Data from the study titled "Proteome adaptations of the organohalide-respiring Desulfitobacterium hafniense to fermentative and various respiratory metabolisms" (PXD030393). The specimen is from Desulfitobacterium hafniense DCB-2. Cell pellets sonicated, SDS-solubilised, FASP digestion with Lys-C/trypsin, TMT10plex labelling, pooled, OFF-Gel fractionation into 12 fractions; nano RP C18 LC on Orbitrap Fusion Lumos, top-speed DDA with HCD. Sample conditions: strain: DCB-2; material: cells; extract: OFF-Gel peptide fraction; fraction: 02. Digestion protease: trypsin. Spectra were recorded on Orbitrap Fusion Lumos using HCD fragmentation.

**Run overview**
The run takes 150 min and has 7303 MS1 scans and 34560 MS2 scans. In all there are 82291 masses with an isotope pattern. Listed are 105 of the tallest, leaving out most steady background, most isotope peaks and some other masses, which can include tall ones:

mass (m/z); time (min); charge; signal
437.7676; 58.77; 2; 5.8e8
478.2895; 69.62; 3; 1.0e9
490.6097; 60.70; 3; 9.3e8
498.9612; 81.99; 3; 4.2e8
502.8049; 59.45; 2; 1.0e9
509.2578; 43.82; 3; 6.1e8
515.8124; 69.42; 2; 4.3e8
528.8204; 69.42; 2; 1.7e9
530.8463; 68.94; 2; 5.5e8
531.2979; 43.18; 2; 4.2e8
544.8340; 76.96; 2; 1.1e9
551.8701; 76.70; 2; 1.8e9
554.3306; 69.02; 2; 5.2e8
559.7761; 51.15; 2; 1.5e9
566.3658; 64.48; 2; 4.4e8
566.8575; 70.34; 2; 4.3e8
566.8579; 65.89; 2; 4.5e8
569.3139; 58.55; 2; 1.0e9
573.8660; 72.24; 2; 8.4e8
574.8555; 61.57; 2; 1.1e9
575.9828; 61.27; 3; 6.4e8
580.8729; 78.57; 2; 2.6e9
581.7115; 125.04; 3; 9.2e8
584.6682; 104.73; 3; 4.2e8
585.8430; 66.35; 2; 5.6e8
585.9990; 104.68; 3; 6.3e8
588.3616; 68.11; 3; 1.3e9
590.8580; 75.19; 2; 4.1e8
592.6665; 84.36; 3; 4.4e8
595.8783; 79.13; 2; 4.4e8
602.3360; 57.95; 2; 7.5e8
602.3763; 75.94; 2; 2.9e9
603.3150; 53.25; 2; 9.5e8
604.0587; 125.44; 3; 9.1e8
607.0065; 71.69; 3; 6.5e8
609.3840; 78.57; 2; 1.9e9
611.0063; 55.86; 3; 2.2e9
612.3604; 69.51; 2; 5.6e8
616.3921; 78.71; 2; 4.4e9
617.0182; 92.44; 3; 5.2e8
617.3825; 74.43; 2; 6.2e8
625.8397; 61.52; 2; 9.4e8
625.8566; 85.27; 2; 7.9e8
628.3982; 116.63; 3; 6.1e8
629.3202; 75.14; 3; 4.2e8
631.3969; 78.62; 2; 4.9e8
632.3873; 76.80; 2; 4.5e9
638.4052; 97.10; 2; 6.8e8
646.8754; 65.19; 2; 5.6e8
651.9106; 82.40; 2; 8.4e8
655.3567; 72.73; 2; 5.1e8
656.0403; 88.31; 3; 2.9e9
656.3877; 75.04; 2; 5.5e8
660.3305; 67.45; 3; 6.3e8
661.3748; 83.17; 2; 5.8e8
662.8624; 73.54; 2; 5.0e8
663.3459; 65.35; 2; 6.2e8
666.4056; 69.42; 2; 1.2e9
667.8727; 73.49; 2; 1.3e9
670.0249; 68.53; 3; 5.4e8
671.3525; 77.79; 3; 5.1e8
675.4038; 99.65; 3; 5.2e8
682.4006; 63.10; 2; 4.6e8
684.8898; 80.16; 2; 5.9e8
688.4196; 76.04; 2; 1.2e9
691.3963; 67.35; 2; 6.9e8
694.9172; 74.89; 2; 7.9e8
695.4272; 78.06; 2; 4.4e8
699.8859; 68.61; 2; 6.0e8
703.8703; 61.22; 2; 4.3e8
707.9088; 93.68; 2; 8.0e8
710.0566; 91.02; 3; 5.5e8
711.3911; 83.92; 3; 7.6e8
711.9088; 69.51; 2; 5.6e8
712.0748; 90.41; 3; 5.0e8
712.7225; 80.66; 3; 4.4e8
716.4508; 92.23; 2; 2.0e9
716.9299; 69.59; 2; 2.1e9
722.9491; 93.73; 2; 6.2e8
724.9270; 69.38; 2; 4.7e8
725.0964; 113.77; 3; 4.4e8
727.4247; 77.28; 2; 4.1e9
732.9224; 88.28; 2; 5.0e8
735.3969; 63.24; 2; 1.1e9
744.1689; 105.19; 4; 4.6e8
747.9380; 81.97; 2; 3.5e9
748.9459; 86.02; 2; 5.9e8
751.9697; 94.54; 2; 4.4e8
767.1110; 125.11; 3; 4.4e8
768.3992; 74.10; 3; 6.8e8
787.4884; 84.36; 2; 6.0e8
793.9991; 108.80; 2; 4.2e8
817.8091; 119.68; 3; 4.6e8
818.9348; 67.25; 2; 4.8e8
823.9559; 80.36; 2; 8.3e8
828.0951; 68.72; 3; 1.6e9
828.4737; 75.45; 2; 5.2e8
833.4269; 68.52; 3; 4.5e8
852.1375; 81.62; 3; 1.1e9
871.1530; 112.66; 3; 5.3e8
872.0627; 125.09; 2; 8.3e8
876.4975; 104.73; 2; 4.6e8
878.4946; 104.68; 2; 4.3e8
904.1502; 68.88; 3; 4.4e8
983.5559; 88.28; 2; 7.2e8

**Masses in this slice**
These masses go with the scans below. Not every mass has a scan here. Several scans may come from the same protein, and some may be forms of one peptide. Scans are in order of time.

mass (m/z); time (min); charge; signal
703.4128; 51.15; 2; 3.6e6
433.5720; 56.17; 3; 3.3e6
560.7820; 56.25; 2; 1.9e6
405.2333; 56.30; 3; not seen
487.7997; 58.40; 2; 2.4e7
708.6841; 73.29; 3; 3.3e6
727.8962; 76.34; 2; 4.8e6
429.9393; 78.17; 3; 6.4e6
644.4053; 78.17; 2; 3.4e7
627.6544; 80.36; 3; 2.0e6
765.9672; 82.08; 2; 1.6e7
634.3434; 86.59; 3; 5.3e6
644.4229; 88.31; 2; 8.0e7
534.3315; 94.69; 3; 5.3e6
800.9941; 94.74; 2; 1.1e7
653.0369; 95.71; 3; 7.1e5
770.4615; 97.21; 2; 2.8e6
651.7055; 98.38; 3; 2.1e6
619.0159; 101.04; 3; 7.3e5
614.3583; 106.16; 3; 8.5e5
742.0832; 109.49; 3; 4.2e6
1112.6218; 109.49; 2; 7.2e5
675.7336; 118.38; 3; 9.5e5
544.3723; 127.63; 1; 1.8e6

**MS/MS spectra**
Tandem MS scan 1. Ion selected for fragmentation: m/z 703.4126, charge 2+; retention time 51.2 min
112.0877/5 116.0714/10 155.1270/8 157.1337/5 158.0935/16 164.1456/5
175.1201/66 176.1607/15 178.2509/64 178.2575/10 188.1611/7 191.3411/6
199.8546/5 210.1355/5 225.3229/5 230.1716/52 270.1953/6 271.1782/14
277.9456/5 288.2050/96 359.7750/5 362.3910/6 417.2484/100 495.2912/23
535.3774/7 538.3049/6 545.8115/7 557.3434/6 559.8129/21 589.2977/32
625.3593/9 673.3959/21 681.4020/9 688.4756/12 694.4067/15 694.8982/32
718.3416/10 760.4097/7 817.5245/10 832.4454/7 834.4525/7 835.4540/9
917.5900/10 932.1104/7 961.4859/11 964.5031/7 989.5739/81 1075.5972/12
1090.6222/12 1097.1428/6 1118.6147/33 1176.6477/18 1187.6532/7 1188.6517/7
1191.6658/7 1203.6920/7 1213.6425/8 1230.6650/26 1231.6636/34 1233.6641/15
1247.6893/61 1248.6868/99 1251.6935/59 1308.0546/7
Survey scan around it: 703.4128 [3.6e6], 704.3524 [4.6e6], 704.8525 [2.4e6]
Best hit: (+229.16)-TK(+229.16)EGDELR (confidence 98%)
From: Citryl-CoA lyase (Dhaf_4207, B8FTX2)
What each peak is:
417.2484: y3
288.2050: y2
989.5739: b5
175.1201: y1
230.1716: tag ion
1118.6147: b6
589.2977: y5
694.8982: p-NH3++
495.2912: b5++
559.8129: b6++
158.0935: y1-NH3
694.4067: p-H2O++
271.1782: y2-NH3
1090.6222: a6
1075.5972: y7
688.4756: b2
718.3416: y6
817.5245: b3
538.3049: y7++
270.1953: y2-H2O
112.0877: imm R-NH3

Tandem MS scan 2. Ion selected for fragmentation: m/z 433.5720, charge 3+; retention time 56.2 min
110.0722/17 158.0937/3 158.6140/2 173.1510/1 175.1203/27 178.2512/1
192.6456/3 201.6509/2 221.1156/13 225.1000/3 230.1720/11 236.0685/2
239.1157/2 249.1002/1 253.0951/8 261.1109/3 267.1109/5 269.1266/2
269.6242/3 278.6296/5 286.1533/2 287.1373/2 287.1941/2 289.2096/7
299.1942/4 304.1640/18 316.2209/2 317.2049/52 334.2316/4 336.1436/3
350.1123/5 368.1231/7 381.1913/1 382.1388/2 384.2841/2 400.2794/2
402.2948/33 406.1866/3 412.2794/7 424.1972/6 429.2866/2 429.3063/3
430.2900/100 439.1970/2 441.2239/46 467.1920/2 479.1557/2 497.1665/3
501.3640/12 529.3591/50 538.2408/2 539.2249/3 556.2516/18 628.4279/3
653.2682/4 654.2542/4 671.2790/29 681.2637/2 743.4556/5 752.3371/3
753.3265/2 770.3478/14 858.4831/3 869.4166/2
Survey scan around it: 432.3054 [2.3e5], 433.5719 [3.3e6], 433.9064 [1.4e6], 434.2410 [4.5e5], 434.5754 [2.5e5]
Best hit: (+229.16)-SIVVDDHER (confidence 99%)
From: Stage 0 sporulation protein A homolog (Dhaf_4408, B8FVL1)
What each peak is:
430.2900: b2
317.2049: b1
529.3591: b3
441.2239: y3
402.2948: a2
671.2790: y5
175.1203: y1
304.1640: y2
556.2516: y4
110.0722: imm H
770.3478: y6
221.1156: y3++
501.3640: a3
230.1720: tag ion
253.0951: internal DH
289.2096: a1
412.2794: b2-H2O
368.1231: internal DDH
424.1972: y3-NH3
267.1109: internal HE
278.6296: y4++
743.4556: b5
653.2682: y5-H2O
654.2542: y5-NH3
539.2249: y4-NH3
497.1665: internal DDHE
752.3371: y6-H2O
628.4279: b4
225.1000: internal DH-CO
269.6242: y4-H2O++
158.0937: y1-NH3
858.4831: b6
336.1436: y5++
382.1388: internal DHE
287.1373: y2-NH3
467.1920: internal VDDH
239.1157: internal HE-CO
286.1533: y2-H2O
869.4166: y7
753.3265: y6-NH3
538.2408: y4-H2O
249.1002: internal HE-H2O

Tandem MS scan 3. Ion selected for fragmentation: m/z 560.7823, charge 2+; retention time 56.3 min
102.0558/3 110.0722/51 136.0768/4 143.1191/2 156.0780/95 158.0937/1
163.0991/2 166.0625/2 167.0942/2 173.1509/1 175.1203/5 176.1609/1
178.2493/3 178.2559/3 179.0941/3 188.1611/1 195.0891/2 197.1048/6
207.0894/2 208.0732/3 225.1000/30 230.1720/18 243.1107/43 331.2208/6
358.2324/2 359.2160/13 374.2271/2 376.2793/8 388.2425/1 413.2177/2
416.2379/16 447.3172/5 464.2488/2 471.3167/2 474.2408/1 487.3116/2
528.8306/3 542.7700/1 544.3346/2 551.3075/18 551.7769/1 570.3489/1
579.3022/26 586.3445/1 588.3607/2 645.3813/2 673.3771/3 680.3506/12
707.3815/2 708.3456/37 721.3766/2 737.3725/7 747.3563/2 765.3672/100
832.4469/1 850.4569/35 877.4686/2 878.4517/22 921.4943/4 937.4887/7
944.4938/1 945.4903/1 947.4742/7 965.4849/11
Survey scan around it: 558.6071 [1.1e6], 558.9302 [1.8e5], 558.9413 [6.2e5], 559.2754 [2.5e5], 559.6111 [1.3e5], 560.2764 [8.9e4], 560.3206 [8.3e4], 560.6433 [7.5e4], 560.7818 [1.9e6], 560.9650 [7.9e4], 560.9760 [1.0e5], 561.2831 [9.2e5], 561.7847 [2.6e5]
Best hit: (+229.16)-EGYEGISH (confidence 99%)
From: Peptidase M16 domain protein (Dhaf_3667, B8FQZ7)
What each peak is:
765.3672: b5
156.0780: y1
110.0722: imm H
243.1107: y2
708.3456: b4
850.4569: a6
225.1000: y2-H2O
579.3022: b3
878.4517: b6
230.1720: tag ion
551.3075: a3
416.2379: b2
359.2160: b1
680.3506: a4
965.4849: b7
937.4887: a7
737.3725: a5
947.4742: b7-H2O
331.2208: a1
136.0768: imm Y
102.0558: imm E
413.2177: y4
747.3563: b5-H2O
388.2425: a2
551.7769: p-H2O++

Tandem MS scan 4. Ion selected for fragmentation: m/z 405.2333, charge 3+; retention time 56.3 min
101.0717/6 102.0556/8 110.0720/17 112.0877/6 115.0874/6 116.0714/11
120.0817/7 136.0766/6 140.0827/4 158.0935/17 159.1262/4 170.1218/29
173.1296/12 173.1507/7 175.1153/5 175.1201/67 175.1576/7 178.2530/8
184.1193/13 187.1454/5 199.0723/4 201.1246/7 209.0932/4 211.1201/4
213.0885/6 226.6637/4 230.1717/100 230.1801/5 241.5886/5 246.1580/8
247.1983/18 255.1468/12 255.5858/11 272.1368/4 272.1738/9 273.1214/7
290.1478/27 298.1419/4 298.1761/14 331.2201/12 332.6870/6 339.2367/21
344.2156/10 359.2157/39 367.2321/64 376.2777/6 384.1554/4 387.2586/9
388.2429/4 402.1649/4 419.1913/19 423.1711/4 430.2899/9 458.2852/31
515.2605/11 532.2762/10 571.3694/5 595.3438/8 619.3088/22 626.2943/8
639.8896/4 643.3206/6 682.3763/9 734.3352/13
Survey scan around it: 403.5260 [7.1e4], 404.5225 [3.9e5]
Best hit: (+229.16)-EVIQENPR (confidence 98%)
From: Adenylosuccinate lyase (Dhaf_4928, B8G0I6)
What each peak is:
230.1717: tag ion
175.1201: y1
359.2157: b1
458.2852: b2
158.0935: y1-NH3
255.1468: y2-NH3
331.2201: a1
515.2605: y4
272.1738: y2
430.2899: a2
626.2943: y5-NH3
102.0556: imm E
643.3206: y5
101.0717: imm Q
112.0877: imm R-NH3
571.3694: b3

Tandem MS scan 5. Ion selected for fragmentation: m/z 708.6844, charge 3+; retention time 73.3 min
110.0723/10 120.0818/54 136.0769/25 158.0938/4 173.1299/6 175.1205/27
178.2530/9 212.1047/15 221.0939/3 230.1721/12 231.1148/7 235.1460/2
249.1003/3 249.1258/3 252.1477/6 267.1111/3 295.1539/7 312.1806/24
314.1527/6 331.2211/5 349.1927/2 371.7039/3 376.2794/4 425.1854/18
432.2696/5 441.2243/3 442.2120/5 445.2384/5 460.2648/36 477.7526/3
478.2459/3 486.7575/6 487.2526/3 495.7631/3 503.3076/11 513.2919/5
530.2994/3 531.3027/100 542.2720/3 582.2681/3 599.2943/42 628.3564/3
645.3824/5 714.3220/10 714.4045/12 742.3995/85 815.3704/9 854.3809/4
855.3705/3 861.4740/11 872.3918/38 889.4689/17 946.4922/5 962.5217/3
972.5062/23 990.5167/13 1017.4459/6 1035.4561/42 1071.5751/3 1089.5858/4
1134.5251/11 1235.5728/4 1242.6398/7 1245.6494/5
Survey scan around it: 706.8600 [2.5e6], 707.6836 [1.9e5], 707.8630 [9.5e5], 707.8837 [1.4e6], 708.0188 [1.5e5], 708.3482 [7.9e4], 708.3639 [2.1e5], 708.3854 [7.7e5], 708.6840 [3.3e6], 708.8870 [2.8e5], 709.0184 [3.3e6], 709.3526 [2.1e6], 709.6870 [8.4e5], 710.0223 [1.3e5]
Best hit: (+229.16)-TEAPNFTVYGTDGTEHR (confidence 99%)
From: Alkyl hydroperoxide reductase/ Thiol specific antioxidant/ Mal allergen (Dhaf_2283, B8FSV3)
What each peak is:
531.3027: b3
742.3995: b5
120.0818: imm F
1035.4561: y9
599.2943: y5
872.3918: y8
460.2648: b2
175.1205: y1
136.0769: imm Y
312.1806: y2
972.5062: b7-H2O
889.4689: b6
212.1047: internal PN
990.5167: b7
230.1721: tag ion
714.4045: a5
503.3076: a3
861.4740: a6
1134.5251: y10
714.3220: y6
110.0723: imm H
815.3704: y7
295.1539: y2-NH3
231.1148: internal FT-H2O
1017.4459: y9-H2O
432.2696: a2
331.2211: b1
513.2919: b3-H2O
1235.5728: y11
1089.5858: b8
854.3809: y8-H2O
158.0938: y1-NH3
628.3564: b4
441.2243: y3
221.0939: internal YG
582.2681: y5-NH3
855.3705: y8-NH3
249.1003: internal EH-H2O
962.5217: a7
542.2720: y4
249.1258: internal FT
267.1111: internal EH
1071.5751: b8-H2O

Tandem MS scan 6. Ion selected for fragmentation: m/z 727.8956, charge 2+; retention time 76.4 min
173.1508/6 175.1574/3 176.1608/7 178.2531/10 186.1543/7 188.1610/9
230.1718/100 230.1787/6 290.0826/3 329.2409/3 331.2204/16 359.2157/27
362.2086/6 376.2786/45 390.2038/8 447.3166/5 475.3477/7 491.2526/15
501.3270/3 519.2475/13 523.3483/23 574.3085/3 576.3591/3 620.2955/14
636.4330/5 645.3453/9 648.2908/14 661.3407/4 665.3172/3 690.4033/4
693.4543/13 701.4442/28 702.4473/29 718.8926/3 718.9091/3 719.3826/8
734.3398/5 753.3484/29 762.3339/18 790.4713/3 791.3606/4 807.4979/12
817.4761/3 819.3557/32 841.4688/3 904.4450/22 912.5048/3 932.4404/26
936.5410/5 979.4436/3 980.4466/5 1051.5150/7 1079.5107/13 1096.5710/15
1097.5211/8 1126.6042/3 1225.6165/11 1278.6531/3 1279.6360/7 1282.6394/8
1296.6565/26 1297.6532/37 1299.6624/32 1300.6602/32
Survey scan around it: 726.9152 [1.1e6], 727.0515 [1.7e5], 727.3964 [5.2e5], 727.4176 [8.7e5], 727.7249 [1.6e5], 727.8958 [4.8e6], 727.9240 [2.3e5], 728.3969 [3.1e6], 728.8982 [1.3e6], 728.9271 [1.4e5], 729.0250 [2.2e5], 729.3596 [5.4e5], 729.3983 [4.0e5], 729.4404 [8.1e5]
Best hit: (+229.16)-EC(+57.02)ENGLFK(+229.16) (confidence 99%)
From: Transcriptional regulator, LysR family (Dhaf_0263, B8G0R2)
What each peak is:
230.1718: tag ion
376.2786: y1
819.3557: b5
359.2157: b1
932.4404: b6
523.3483: y2
904.4450: a6
762.3339: b4
331.2204: a1
1096.5710: y7
491.2526: a2
648.2908: b3
620.2955: a3
1079.5107: b7
519.2475: b2
693.4543: y4
807.4979: y5
719.3826: p-NH3++
1051.5150: a7
636.4330: y3
734.3398: a4
936.5410: y6
791.3606: a5
790.4713: y5-NH3
718.8926: p-H2O++

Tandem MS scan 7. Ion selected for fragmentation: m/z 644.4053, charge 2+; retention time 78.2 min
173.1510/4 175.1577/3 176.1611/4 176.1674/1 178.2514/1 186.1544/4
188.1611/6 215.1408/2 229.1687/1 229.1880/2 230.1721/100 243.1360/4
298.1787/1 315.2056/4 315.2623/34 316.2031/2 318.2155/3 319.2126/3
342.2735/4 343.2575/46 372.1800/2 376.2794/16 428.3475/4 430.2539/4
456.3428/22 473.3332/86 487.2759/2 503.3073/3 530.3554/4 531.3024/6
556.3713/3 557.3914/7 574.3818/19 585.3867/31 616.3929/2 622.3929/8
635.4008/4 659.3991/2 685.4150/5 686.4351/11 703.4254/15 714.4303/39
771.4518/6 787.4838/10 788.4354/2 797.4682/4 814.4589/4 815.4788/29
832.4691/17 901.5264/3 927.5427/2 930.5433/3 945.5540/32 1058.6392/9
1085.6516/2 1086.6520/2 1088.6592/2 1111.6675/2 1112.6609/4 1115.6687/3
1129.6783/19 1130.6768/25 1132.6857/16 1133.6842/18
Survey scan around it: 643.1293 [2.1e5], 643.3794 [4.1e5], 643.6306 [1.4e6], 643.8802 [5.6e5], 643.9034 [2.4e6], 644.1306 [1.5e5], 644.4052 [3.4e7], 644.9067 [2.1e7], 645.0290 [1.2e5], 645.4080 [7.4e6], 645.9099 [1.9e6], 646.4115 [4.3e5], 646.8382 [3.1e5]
Best hit: (+229.16)-ILEETPK(+229.16) (confidence 99%)
From: Peptidase M16 domain protein (Dhaf_3667, B8FQZ7)
What each peak is:
230.1721: tag ion
473.3332: y2
343.2575: b1
714.4303: b4
315.2623: a1
945.5540: y6
585.3867: b3
815.4788: b5
456.3428: b2
574.3818: y3
832.4691: y5
376.2794: y1
703.4254: y4
686.4351: a4
787.4838: a5
557.3914: a3
685.4150: y4-H2O
635.4008: p-H2O++
814.4589: y5-H2O
243.1360: internal LE
428.3475: a2
797.4682: b5-H2O
556.3713: y3-H2O
215.1408: internal LE-CO
372.1800: internal LEE
927.5427: y6-H2O

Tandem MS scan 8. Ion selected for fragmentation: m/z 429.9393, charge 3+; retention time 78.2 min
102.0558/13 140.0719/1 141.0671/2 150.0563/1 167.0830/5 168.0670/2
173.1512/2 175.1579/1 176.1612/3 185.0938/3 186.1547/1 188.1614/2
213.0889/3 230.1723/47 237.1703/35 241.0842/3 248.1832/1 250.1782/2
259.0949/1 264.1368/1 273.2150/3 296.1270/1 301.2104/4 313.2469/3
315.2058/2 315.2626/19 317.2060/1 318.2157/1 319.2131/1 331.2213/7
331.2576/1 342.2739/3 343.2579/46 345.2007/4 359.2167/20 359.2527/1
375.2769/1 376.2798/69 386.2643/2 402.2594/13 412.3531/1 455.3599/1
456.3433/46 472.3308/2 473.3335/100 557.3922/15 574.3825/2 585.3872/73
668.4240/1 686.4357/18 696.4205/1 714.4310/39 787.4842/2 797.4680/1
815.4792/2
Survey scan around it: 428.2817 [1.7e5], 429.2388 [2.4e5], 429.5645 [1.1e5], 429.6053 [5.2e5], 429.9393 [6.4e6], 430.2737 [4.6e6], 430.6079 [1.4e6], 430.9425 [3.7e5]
Same neutral mass as scan 7, in a different charge state and at about the same time. Shared peaks include that scan's b1, b2, b3, b4, b5, y1, y2 and y3.
Best hit: (+229.16)-ILEETPK(+229.16) (confidence 99%)
From: Peptidase M16 domain protein (Dhaf_3667, B8FQZ7)
What each peak is:
473.3335: y2
585.3872: b3
376.2798: y1
230.1723: tag ion
456.3433: b2
343.2579: b1
714.4310: b4
237.1703: y2++
315.2626: a1
686.4357: a4
557.3922: a3
102.0558: imm E
241.0842: internal EE-H2O
787.4842: a5
574.3825: y3
815.4792: b5
359.2527: y1-NH3
696.4205: b4-H2O
797.4680: b5-H2O
259.0949: internal EE

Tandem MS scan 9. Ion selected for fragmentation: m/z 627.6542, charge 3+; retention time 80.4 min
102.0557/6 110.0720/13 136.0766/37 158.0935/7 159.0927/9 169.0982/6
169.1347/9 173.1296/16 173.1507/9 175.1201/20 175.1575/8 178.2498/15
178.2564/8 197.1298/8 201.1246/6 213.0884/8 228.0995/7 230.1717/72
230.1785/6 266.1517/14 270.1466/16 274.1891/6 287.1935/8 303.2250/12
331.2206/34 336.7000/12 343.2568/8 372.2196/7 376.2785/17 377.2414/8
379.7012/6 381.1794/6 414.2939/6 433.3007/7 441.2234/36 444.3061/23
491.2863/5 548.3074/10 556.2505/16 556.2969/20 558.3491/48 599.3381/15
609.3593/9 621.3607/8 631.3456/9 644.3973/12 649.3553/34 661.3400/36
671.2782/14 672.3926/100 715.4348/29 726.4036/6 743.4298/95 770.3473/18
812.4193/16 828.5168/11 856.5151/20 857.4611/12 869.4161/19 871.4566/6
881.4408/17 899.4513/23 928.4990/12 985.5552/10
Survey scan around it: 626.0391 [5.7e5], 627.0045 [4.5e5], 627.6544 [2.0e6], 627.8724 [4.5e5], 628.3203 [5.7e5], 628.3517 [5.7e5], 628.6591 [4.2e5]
Compared with scan 2, this peptide measures about 582.25 Da heavier. Shared peaks include scan 2's y1, y3, y4, y5, y6 and y7. Moved by the same mass: scan 2's b1 to 899.4513 (b6 here).
Best hit: (+229.16)-FNGTYSIVVDDHER (confidence 99%)
From: Stage 0 sporulation protein A homolog (Dhaf_4408, B8FVL1)
What each peak is:
230.1717: tag ion
136.0766: imm Y
441.2234: y3
649.3553: b4
899.4513: b6
175.1201: y1
869.4161: y7
770.3473: y6
881.4408: b6-H2O
556.2505: y4
812.4193: b5
671.2782: y5
110.0720: imm H
548.3074: b3
631.3456: b4-H2O
377.2414: b1
621.3607: a4
158.0935: y1-NH3
871.4566: a6
102.0557: imm E
491.2863: b2

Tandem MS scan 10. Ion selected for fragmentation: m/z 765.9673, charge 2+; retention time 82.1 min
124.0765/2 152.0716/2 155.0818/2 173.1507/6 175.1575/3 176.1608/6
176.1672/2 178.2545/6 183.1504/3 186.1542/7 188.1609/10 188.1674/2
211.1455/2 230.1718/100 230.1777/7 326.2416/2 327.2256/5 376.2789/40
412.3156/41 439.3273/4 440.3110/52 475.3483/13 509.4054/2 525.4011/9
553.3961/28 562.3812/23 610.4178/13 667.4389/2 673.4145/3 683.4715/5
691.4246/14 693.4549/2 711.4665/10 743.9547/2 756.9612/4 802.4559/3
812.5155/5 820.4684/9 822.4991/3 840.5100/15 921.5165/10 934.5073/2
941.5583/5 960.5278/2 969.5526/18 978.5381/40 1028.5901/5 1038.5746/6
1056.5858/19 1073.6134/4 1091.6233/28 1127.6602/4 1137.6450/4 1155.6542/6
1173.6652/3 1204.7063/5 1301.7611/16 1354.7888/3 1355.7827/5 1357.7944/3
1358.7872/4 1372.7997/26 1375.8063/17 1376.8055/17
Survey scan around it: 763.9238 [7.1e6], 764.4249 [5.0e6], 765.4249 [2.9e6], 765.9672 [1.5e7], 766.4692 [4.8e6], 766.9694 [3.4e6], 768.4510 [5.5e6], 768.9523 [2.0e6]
Best hit: (+229.16)-PILGTEESVK(+229.16) (confidence 99%)
From: Peptidase M16 domain protein (Dhaf_3667, B8FQZ7)
What each peak is:
230.1718: tag ion
440.3110: b2
412.3156: a2
978.5381: y7
376.2789: y1
553.3961: b3
1091.6233: y8
562.3812: y3
1056.5858: b8
969.5526: b7
840.5100: b6
691.4246: y4
610.4178: b4
475.3483: y2
711.4665: b5
921.5165: y6
820.4684: y5
525.4011: a3
1038.5746: b8-H2O
1155.6542: b9
1204.7063: y9
683.4715: a5
941.5583: a7
812.5155: a6
327.2256: b1
1028.5901: a8
1127.6602: a9
1137.6450: b9-H2O
756.9612: p-H2O++
1073.6134: y8-H2O
822.4991: b6-H2O
802.4559: y5-H2O
673.4145: y4-H2O
693.4549: b5-H2O
960.5278: y7-H2O

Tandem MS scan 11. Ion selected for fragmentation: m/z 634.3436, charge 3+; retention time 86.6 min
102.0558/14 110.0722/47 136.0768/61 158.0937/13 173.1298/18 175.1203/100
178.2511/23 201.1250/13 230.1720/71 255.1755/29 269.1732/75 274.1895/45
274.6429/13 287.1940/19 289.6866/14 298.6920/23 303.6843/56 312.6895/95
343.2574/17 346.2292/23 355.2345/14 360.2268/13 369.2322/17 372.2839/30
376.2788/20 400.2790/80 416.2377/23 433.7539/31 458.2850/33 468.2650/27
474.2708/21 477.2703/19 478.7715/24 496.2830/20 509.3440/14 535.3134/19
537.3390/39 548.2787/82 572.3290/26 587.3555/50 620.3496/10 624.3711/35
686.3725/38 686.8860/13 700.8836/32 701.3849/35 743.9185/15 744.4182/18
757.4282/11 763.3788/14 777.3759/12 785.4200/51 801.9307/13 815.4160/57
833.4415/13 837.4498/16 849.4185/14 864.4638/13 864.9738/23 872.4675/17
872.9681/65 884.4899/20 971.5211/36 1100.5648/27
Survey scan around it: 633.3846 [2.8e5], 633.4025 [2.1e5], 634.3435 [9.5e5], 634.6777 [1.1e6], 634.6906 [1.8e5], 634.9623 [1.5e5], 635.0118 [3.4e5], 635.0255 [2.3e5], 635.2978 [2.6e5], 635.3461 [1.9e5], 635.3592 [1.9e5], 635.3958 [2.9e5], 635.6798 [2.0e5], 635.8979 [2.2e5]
Best hit: (+229.16)-GIHSLESVM(+15.99)DLAEVR (confidence 99%)
From: Uroporphyrinogen-III decarboxylase-like protein (Dhaf_1138, B8FZX4)
What each peak is:
175.1203: y1
312.6895: b4++
400.2790: b2
269.1732: b3++
230.1720: tag ion
303.6843: b4-H2O++
785.4200: y7-CH4SO
587.3555: y5
110.0722: imm H
274.1895: y2
537.3390: b3
971.5211: y9-CH4SO
624.3711: b4
433.7539: b6++
372.2839: a2
468.2650: b7-H2O++
1100.5648: y10-CH4SO
474.2708: y4
884.4899: y8-CH4SO
287.1940: b1
477.2703: b7++
173.1298: internal SL-CO
369.2322: b5++
509.3440: a3
102.0558: imm E
849.4185: y7
201.1250: internal SL
158.0937: y1-NH3
360.2268: b5-H2O++

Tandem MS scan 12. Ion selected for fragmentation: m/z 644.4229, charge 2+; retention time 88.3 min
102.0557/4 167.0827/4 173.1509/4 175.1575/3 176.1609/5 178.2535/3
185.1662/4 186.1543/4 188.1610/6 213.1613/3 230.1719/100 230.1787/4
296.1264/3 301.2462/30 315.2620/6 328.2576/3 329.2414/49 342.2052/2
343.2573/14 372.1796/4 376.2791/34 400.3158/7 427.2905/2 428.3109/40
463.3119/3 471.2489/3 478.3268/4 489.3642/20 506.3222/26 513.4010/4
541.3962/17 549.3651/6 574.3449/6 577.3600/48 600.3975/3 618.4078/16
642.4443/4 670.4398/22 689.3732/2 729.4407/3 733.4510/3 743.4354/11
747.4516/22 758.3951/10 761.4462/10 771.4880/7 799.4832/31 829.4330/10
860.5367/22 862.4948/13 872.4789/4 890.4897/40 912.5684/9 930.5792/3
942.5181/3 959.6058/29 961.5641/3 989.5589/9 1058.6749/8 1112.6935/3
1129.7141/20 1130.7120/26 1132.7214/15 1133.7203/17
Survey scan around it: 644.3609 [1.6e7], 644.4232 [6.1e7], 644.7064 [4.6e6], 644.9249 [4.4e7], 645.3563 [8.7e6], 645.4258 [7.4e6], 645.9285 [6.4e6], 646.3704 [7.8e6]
Best hit: (+229.16)-VVIEEIK(+229.16) (confidence 99%)
From: Peptidase M16 domain protein (Dhaf_3667, B8FQZ7)
What each peak is:
230.1719: tag ion
329.2414: b1
428.3109: b2
376.2791: y1
799.4832: b5
301.2462: a1
959.6058: y6
860.5367: y5
747.4516: y4
670.4398: b4
489.3642: y2
541.3962: b3
618.4078: y3
912.5684: b6
400.3158: a2
771.4880: a5
102.0557: imm E
642.4443: a4
185.1662: internal VI-CO
372.1796: internal IEE
513.4010: a3
471.2489: internal VIEE
213.1613: internal VI
729.4407: y4-H2O
600.3975: y3-H2O
342.2052: internal VIE

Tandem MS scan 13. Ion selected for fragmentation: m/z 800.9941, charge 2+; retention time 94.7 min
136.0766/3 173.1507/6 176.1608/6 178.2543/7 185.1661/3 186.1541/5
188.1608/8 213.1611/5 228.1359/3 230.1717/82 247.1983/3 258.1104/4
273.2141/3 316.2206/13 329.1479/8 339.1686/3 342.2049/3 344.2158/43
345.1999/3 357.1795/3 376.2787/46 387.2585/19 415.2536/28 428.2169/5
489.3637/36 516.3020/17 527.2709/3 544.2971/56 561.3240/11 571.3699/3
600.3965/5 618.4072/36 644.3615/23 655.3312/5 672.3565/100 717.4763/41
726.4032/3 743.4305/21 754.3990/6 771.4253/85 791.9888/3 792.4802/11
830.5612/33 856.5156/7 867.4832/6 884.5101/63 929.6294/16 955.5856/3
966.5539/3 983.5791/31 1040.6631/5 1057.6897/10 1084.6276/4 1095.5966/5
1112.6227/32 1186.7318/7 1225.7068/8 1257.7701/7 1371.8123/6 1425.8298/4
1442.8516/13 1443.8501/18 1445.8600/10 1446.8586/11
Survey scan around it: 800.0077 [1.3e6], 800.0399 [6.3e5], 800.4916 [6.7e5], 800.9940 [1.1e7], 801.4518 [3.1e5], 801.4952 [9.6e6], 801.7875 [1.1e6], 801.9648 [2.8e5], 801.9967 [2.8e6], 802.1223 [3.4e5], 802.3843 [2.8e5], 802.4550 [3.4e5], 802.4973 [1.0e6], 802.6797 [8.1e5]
Best hit: (+229.16)-NAEQVIVELK(+229.16) (confidence 99%)
From: Probable chemoreceptor glutamine deamidase CheD (cheD, B8FTP6)
What each peak is:
672.3565: b4
771.4253: b5
230.1717: tag ion
884.5101: b6
544.2971: b3
376.2787: y1
344.2158: b1
717.4763: y4
489.3637: y2
618.4072: y3
830.5612: y5
1112.6227: b8
983.5791: b7
415.2536: b2
644.3615: a4
743.4305: a5
387.2585: a2
516.3020: a3
929.6294: y6
316.2206: a1
792.4802: p-NH3++
1057.6897: y7
1225.7068: b9
329.1479: internal AEQ
1186.7318: y8
856.5156: a6
1257.7701: y9
754.3990: b5-NH3
867.4832: b6-NH3
600.3965: y3-H2O
1095.5966: b8-NH3
1040.6631: y7-NH3
213.1611: internal VI
655.3312: b4-NH3
428.2169: internal AEQV
1084.6276: a8
258.1104: internal EQ
228.1359: internal QV
791.9888: p-H2O++
357.1795: internal EQV
342.2049: internal IVE
527.2709: b3-NH3
339.1686: internal EQV-H2O
185.1661: internal VI-CO
966.5539: b7-NH3
955.5856: a7

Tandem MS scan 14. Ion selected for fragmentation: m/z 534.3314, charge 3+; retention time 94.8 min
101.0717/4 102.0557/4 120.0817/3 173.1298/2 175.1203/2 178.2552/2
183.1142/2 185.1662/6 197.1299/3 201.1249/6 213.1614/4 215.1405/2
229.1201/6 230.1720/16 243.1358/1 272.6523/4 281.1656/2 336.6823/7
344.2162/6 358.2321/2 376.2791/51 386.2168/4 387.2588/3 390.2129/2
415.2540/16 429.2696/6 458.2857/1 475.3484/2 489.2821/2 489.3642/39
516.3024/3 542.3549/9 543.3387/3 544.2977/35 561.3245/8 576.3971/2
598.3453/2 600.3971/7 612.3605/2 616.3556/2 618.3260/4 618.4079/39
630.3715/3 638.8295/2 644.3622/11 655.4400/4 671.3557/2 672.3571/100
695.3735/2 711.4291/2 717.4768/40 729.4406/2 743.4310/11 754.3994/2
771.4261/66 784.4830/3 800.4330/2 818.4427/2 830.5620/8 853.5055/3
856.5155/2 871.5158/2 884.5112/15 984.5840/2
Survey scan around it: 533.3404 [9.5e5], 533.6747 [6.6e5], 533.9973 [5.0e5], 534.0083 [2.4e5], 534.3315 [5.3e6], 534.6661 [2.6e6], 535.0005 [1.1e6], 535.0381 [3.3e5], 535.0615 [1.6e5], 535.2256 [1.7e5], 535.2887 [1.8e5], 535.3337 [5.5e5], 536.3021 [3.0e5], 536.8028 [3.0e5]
The same neutral mass as scan 13, in a different charge state and at about the same time. Recurring here: scan 13's b4, b5, b6, y1, y2, y3, y4 and y5.
Best hit: (+229.16)-NAEQVIVELK(+229.16) (confidence 99%)
From: Probable chemoreceptor glutamine deamidase CheD (cheD, B8FTP6)
What each peak is:
672.3571: b4
771.4261: b5
376.2791: y1
717.4768: y4
489.3642: y2
618.4079: y3
544.2977: b3
415.2540: b2
230.1720: tag ion
884.5112: b6
644.3622: a4
743.4310: a5
830.5620: y5
600.3971: y3-H2O
185.1662: internal VI-CO
201.1249: internal VE-CO
344.2162: b1
229.1201: internal VE
102.0557: imm E
101.0717: imm Q
213.1614: internal VI
516.3024: a3
387.2588: a2
215.1405: internal EL-CO
754.3994: b5-NH3
856.5155: a6
243.1358: internal EL

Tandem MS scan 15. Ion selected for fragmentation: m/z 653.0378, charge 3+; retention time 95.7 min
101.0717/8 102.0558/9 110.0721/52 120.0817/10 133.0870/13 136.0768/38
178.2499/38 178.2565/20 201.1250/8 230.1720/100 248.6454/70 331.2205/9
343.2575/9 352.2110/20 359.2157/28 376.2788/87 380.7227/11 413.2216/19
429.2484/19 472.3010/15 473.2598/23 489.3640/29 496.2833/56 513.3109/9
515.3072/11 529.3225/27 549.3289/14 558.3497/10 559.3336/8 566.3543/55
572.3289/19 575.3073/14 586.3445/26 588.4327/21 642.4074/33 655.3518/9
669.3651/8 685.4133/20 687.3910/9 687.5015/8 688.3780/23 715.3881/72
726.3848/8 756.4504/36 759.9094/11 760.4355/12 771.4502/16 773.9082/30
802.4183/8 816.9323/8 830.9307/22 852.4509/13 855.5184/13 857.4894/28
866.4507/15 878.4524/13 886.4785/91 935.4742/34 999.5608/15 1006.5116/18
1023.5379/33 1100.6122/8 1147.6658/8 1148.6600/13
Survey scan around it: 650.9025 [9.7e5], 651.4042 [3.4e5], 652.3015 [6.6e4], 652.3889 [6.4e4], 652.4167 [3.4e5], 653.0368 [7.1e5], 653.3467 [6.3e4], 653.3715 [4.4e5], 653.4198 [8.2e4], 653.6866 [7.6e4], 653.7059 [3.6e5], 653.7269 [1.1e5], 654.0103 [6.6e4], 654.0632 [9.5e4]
Best hit: (+229.16)-ELGIEDLTPGHW(+3.99)K(+229.16) (confidence 90%)
From: Sulfur relay protein, TusE/DsrC/DsvC family (Dhaf_0853, B8FX30)
What each peak is:
230.1720: tag ion
886.4785: b6
376.2788: y1
566.3543: y2
110.0721: imm H
642.4074: b4
359.2157: b1
857.4894: y5
529.3225: b3
352.2110: y3++
429.2484: y5++
771.4502: b5
999.5608: b7
472.3010: b2
549.3289: y2-NH3
760.4355: y4
380.7227: y4++
102.0558: imm E
331.2205: a1
1100.6122: b8

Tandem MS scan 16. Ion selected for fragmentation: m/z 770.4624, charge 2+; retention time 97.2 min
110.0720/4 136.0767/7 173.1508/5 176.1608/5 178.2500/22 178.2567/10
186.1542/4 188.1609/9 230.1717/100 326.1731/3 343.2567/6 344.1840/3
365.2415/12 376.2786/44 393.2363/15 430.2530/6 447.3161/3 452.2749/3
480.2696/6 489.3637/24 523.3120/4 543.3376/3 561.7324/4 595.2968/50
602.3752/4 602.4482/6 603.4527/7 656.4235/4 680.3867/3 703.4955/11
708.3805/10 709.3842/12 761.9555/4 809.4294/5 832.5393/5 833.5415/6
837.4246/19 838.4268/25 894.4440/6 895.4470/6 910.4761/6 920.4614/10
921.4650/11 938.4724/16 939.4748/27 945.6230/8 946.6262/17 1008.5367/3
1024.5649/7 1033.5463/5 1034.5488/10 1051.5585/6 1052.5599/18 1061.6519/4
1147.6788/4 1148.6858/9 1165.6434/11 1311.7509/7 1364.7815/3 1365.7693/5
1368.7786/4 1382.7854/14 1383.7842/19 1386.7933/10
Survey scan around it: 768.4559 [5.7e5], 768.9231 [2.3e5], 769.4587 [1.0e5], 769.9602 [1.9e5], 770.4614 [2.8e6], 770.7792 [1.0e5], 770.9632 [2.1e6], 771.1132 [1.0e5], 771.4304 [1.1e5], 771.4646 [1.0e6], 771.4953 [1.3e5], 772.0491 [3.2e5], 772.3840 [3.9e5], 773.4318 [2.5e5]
Best hit: (+229.16)-YSDLETIIK(+229.16) (confidence 99%)
From: UDP-glucose 4-epimerase (Dhaf_4455, B8FVQ7)
What each peak is:
230.1717: tag ion
595.2968: b3
376.2786: y1
489.3637: y2
837.4246: b5
938.4724: b6
393.2363: b1
365.2415: a1
703.4955: y4
921.4650: b6-H2O isotope
708.3805: b4
920.4614: b6-H2O
945.6230: y6
136.0767: imm Y
1051.5585: b7
602.4482: y3
480.2696: b2
910.4761: a6
833.5415: y5 isotope
809.4294: a5
832.5393: y5
1033.5463: b7-H2O
1147.6788: y8
452.2749: a2
326.1731: internal LET-H2O
344.1840: internal LET
680.3867: a4

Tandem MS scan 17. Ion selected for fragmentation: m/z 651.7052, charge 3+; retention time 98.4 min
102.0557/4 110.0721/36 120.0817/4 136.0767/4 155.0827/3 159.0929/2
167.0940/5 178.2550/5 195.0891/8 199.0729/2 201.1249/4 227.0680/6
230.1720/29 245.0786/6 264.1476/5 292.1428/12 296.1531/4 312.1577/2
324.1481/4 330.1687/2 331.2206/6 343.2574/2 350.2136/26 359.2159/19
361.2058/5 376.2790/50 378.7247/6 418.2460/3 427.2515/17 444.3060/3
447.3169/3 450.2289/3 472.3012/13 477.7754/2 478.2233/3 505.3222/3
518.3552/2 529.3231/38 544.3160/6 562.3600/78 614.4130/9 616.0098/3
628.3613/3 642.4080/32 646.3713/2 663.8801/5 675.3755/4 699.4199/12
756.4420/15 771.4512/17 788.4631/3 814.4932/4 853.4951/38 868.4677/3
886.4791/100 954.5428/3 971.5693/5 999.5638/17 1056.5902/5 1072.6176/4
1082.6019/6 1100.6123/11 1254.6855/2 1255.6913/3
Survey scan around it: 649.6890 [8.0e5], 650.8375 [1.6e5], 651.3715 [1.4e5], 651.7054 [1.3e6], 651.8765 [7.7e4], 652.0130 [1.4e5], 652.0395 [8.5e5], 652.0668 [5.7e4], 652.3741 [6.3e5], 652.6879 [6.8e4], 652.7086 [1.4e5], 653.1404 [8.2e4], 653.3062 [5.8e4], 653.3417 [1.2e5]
Relative to scan 15, the neutral mass is about 4.00 Da lighter. Recurring here: that scan's b2, b3, b4, b5, b6, b7, b8 and y1. Moved by the same mass, divided by the ion's charge: that scan's y2 to 562.3600, y3++ to 350.2136, y4 to 756.4420, y4++ to 378.7247, y5 to 853.4951.
Best hit: (+229.16)-ELGIEDLTPGHWK(+229.16) (confidence 99%)
From: Sulfur relay protein, TusE/DsrC/DsvC family (Dhaf_0853, B8FX30)
What each peak is:
886.4791: b6
562.3600: y2
376.2790: y1
529.3231: b3
853.4951: y5
110.0721: imm H
642.4080: b4
230.1720: tag ion
350.2136: y3++
359.2159: b1
999.5638: b7
427.2515: y5++
771.4512: b5
756.4420: y4
472.3012: b2
292.1428: internal PGH
699.4199: y3
1100.6123: b8
614.4130: a4
195.0891: internal GH
378.7247: y4++
245.0786: internal ED
331.2206: a1
227.0680: internal ED-H2O
1082.6019: b8-H2O
971.5693: a7
167.0940: internal GH-CO
324.1481: internal HW
1072.6176: a8
296.1531: internal HW-CO
102.0557: imm E
1255.6913: b10 isotope
444.3060: a2
155.0827: internal PG
478.2233: internal PGHW
954.5428: y6
868.4677: b6-H2O
1254.6855: b10
159.0929: imm W
330.1687: internal DLT
477.7754: y6++
312.1577: internal DLT-H2O

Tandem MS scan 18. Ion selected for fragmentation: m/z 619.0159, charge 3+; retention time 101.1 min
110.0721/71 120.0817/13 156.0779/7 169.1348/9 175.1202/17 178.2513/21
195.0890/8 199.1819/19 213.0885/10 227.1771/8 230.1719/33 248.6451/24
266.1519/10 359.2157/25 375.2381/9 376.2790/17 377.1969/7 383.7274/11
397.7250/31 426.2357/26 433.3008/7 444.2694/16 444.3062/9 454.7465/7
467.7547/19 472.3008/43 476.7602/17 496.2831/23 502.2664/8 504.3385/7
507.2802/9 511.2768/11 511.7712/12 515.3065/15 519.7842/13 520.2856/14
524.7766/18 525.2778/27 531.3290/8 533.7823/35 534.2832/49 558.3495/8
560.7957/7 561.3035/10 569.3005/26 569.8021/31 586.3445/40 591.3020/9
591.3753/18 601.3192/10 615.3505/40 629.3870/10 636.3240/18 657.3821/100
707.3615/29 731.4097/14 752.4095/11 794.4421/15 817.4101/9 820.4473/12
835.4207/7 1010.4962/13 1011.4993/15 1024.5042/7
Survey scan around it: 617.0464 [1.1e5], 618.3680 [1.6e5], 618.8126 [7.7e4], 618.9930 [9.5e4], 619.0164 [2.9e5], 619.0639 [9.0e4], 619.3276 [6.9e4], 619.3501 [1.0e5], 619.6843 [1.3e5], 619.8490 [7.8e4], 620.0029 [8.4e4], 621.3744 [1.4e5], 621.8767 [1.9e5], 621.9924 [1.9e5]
Best hit: none found

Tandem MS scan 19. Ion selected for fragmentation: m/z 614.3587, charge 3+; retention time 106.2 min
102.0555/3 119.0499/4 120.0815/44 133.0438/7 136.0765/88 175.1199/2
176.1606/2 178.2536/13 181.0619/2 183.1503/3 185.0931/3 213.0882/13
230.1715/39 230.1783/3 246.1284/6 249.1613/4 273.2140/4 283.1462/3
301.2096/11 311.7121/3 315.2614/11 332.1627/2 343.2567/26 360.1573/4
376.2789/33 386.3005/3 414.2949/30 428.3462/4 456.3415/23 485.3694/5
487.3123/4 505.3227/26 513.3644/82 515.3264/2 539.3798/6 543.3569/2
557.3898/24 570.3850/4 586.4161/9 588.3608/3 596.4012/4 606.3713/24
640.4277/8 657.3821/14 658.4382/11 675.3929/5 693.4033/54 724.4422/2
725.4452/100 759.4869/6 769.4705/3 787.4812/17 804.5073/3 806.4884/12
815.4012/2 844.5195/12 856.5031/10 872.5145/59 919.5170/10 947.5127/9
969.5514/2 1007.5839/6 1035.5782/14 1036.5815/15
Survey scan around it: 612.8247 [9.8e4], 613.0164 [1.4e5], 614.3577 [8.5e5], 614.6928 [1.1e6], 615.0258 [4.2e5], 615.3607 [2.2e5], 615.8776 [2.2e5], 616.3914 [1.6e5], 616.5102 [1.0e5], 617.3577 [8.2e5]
Best hit: (+229.16)-AIVPDFYLSTEK(+229.16) (confidence 99%)
From: Homoserine kinase (thrB, B8FU92)
What each peak is:
725.4452: b5
136.0765: imm Y
513.3644: b3
872.5145: b6
693.4033: y4
120.0815: imm F
230.1715: tag ion
376.2789: y1
414.2949: b2
505.3227: y2
606.3713: y3
1036.5815: b7 isotope
1035.5782: b7
213.0882: internal PD
806.4884: y5
844.5195: a6
301.2096: b1
1007.5839: a7
485.3694: a3
675.3929: y4-H2O
487.3123: y2-H2O
273.2140: a1
360.1573: internal PDF
102.0555: imm E
386.3005: a2
185.0931: internal PD-CO
588.3608: y3-H2O
969.5514: y6

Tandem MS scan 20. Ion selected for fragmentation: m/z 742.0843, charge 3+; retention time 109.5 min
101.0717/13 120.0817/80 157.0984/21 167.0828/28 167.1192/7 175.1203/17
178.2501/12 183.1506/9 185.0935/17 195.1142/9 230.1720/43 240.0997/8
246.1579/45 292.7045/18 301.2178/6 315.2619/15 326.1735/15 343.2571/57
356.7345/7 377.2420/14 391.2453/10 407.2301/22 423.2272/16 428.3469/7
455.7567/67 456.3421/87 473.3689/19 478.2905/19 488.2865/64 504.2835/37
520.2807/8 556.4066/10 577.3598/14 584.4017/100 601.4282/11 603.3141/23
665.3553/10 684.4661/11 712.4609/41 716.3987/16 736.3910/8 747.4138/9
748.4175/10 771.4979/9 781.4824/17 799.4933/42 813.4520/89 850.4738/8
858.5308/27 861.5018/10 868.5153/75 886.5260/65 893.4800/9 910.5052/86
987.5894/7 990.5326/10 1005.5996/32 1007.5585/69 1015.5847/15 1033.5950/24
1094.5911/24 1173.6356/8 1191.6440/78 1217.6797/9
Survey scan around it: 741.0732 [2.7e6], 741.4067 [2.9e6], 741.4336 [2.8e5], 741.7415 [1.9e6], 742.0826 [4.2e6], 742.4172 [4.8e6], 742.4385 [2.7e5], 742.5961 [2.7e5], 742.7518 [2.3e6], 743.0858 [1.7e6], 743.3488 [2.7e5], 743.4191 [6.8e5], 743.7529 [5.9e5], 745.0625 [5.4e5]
Best hit: (+229.16)-LLQQSSFPSPPPLDLEAR (confidence 99%)
From: Uroporphyrinogen-III decarboxylase-like protein (Dhaf_1138, B8FZX4)
What each peak is:
584.4017: b3
813.4520: y7
456.3421: b2
910.5052: y8
120.0817: imm F
1191.6440: y11
868.5153: b6-H2O
1007.5585: y9
455.7567: y8++
886.5260: b6
488.2865: y4
343.2571: b1
246.1579: y2
230.1720: tag ion
799.4933: b5
712.4609: b4
504.2835: y9++
1005.5996: a7
167.0828: internal PS-H2O
858.5308: a6
1033.5950: b7
1094.5911: y10
603.3141: y5
407.2301: y7++
157.0984: internal PS-CO
185.0935: internal PS
781.4824: b5-H2O
175.1203: y1
716.3987: y6
423.2272: internal PPLD
1015.5847: b7-H2O
315.2619: a1
326.1735: internal PLD
101.0717: imm Q
684.4661: a4
556.4066: a3
990.5326: y9-NH3
665.3553: internal PPLDLE
893.4800: y8-NH3
1217.6797: b9
195.1142: internal PP
771.4979: a5
520.2807: internal PPPLD
1173.6356: y11-H2O
167.1192: internal PP-CO
428.3469: a2

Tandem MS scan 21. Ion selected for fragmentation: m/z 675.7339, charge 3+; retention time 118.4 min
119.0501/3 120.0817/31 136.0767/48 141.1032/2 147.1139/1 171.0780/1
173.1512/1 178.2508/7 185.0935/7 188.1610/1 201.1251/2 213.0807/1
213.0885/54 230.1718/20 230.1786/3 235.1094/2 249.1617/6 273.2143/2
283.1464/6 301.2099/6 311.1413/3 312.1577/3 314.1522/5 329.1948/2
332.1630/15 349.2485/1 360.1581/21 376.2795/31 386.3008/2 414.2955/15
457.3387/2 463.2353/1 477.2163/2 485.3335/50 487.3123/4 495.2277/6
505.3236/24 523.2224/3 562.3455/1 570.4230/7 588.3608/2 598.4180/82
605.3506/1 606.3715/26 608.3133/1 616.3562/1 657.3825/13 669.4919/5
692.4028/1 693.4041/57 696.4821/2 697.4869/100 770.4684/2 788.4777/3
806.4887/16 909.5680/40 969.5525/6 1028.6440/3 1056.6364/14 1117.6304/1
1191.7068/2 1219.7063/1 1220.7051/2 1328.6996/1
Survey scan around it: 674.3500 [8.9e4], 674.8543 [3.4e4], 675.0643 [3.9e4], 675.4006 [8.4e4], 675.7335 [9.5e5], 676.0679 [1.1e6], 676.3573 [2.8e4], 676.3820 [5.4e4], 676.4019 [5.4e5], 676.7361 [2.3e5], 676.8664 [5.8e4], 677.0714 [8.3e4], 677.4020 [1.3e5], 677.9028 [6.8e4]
Compared with scan 19, the neutral mass is about 184.13 Da heavier. Shared peaks include that scan's b1, b2, y1, y2, y3, y4, y5 and y6. Shifted by that mass: scan 19's b3 to 697.4869 (b5 here), b5 to 909.5680 (b7 here), b6 to 1056.6364 (b8 here), b7 to 1219.7063 (b9 here).
Best hit: (+229.16)-ALAIVPDFYLSTEK(+229.16) (confidence 99%)
From: Homoserine kinase (thrB, B8FU92)
What each peak is:
697.4869: b5
598.4180: b4
693.4041: y4
213.0885: internal PD
485.3335: b3
136.0767: imm Y
909.5680: b7
120.0817: imm F
376.2795: y1
606.3715: y3
505.3236: y2
360.1581: internal PDF
230.1718: tag ion
806.4887: y5
414.2955: b2
1056.6364: b8
570.4230: a4
185.0935: internal PD-CO
969.5525: y6
301.2099: b1
283.1464: internal FY-CO
669.4919: a5
487.3123: y2-H2O
523.2224: internal PDFY
1028.6440: a8
311.1413: internal FY
312.1577: internal VPD
788.4777: y5-H2O
588.3608: y3-H2O
457.3387: a3
273.2143: a1
1191.7068: a9
201.1251: internal LS
386.3008: a2
1219.7063: b9
1328.6996: y9

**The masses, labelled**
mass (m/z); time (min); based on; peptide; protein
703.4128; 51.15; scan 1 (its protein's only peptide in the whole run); (+229.16)-TK(+229.16)EGDELR; Citryl-CoA lyase (B8FTX2) (rests on one peptide)
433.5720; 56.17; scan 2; (+229.16)-SIVVDDHER; Stage 0 sporulation protein A homolog (B8FVL1)
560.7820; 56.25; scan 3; (+229.16)-EGYEGISH; Peptidase M16 domain protein (B8FQZ7)
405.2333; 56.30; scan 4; (+229.16)-EVIQENPR; Adenylosuccinate lyase (B8G0I6)
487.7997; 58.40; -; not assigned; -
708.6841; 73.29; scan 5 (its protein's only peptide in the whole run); (+229.16)-TEAPNFTVYGTDGTEHR; Alkyl hydroperoxide reductase/ Thiol specific antioxidant/ Mal allergen (B8FSV3) (rests on one peptide)
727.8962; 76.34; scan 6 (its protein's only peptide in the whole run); (+229.16)-EC(+57.02)ENGLFK(+229.16); Transcriptional regulator, LysR family (B8G0R2) (rests on one peptide)
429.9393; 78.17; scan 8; (+229.16)-ILEETPK(+229.16); Peptidase M16 domain protein (B8FQZ7)
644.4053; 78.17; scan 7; (+229.16)-ILEETPK(+229.16); Peptidase M16 domain protein (B8FQZ7)
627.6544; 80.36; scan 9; (+229.16)-FNGTYSIVVDDHER; Stage 0 sporulation protein A homolog (B8FVL1)
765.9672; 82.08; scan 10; (+229.16)-PILGTEESVK(+229.16); Peptidase M16 domain protein (B8FQZ7)
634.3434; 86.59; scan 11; (+229.16)-GIHSLESVM(+15.99)DLAEVR; Uroporphyrinogen-III decarboxylase-like protein (B8FZX4)
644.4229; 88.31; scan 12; (+229.16)-VVIEEIK(+229.16); Peptidase M16 domain protein (B8FQZ7)
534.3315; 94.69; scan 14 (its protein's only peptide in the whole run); (+229.16)-NAEQVIVELK(+229.16); cheD (rests on one peptide)
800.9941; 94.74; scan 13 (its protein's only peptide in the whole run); (+229.16)-NAEQVIVELK(+229.16); cheD (rests on one peptide)
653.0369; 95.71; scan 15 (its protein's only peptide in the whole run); (+229.16)-ELGIEDLTPGHW(+3.99)K(+229.16); Sulfur relay protein, TusE/DsrC/DsvC family (B8FX30) (rests on one peptide)
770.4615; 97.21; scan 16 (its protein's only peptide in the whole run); (+229.16)-YSDLETIIK(+229.16); UDP-glucose 4-epimerase (B8FVQ7) (rests on one peptide)
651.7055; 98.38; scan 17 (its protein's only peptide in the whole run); (+229.16)-ELGIEDLTPGHWK(+229.16); Sulfur relay protein, TusE/DsrC/DsvC family (B8FX30) (rests on one peptide)
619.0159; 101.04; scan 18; not assigned; -
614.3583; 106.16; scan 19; (+229.16)-AIVPDFYLSTEK(+229.16); thrB
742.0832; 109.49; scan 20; (+229.16)-LLQQSSFPSPPPLDLEAR; Uroporphyrinogen-III decarboxylase-like protein (B8FZX4)
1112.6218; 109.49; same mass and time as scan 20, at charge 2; (+229.16)-LLQQSSFPSPPPLDLEAR; Uroporphyrinogen-III decarboxylase-like protein (B8FZX4)
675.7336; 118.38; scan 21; (+229.16)-ALAIVPDFYLSTEK(+229.16); thrB
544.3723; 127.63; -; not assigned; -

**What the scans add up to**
- Scans 2 and 9: 2 peptides of Stage 0 sporulation protein A homolog (Dhaf_4408, B8FVL1). These scans cover residues 236-249 of its 268 residues.
- Scans 3, 7, 8, 10 and 12: 4 peptides of Peptidase M16 domain protein (Dhaf_3667, B8FQZ7). These scans cover residues 39-46, 122-128, 155-164 and 215-221 of its 424 residues.
- Scans 11 and 20: 2 peptides of Uroporphyrinogen-III decarboxylase-like protein (Dhaf_1138, B8FZX4). These scans cover residues 34-51 and 218-232 of its 301 residues.
- Scans 19 and 21: 2 peptides of Homoserine kinase (thrB, B8FU92). These scans cover residues 162-175 of its 297 residues.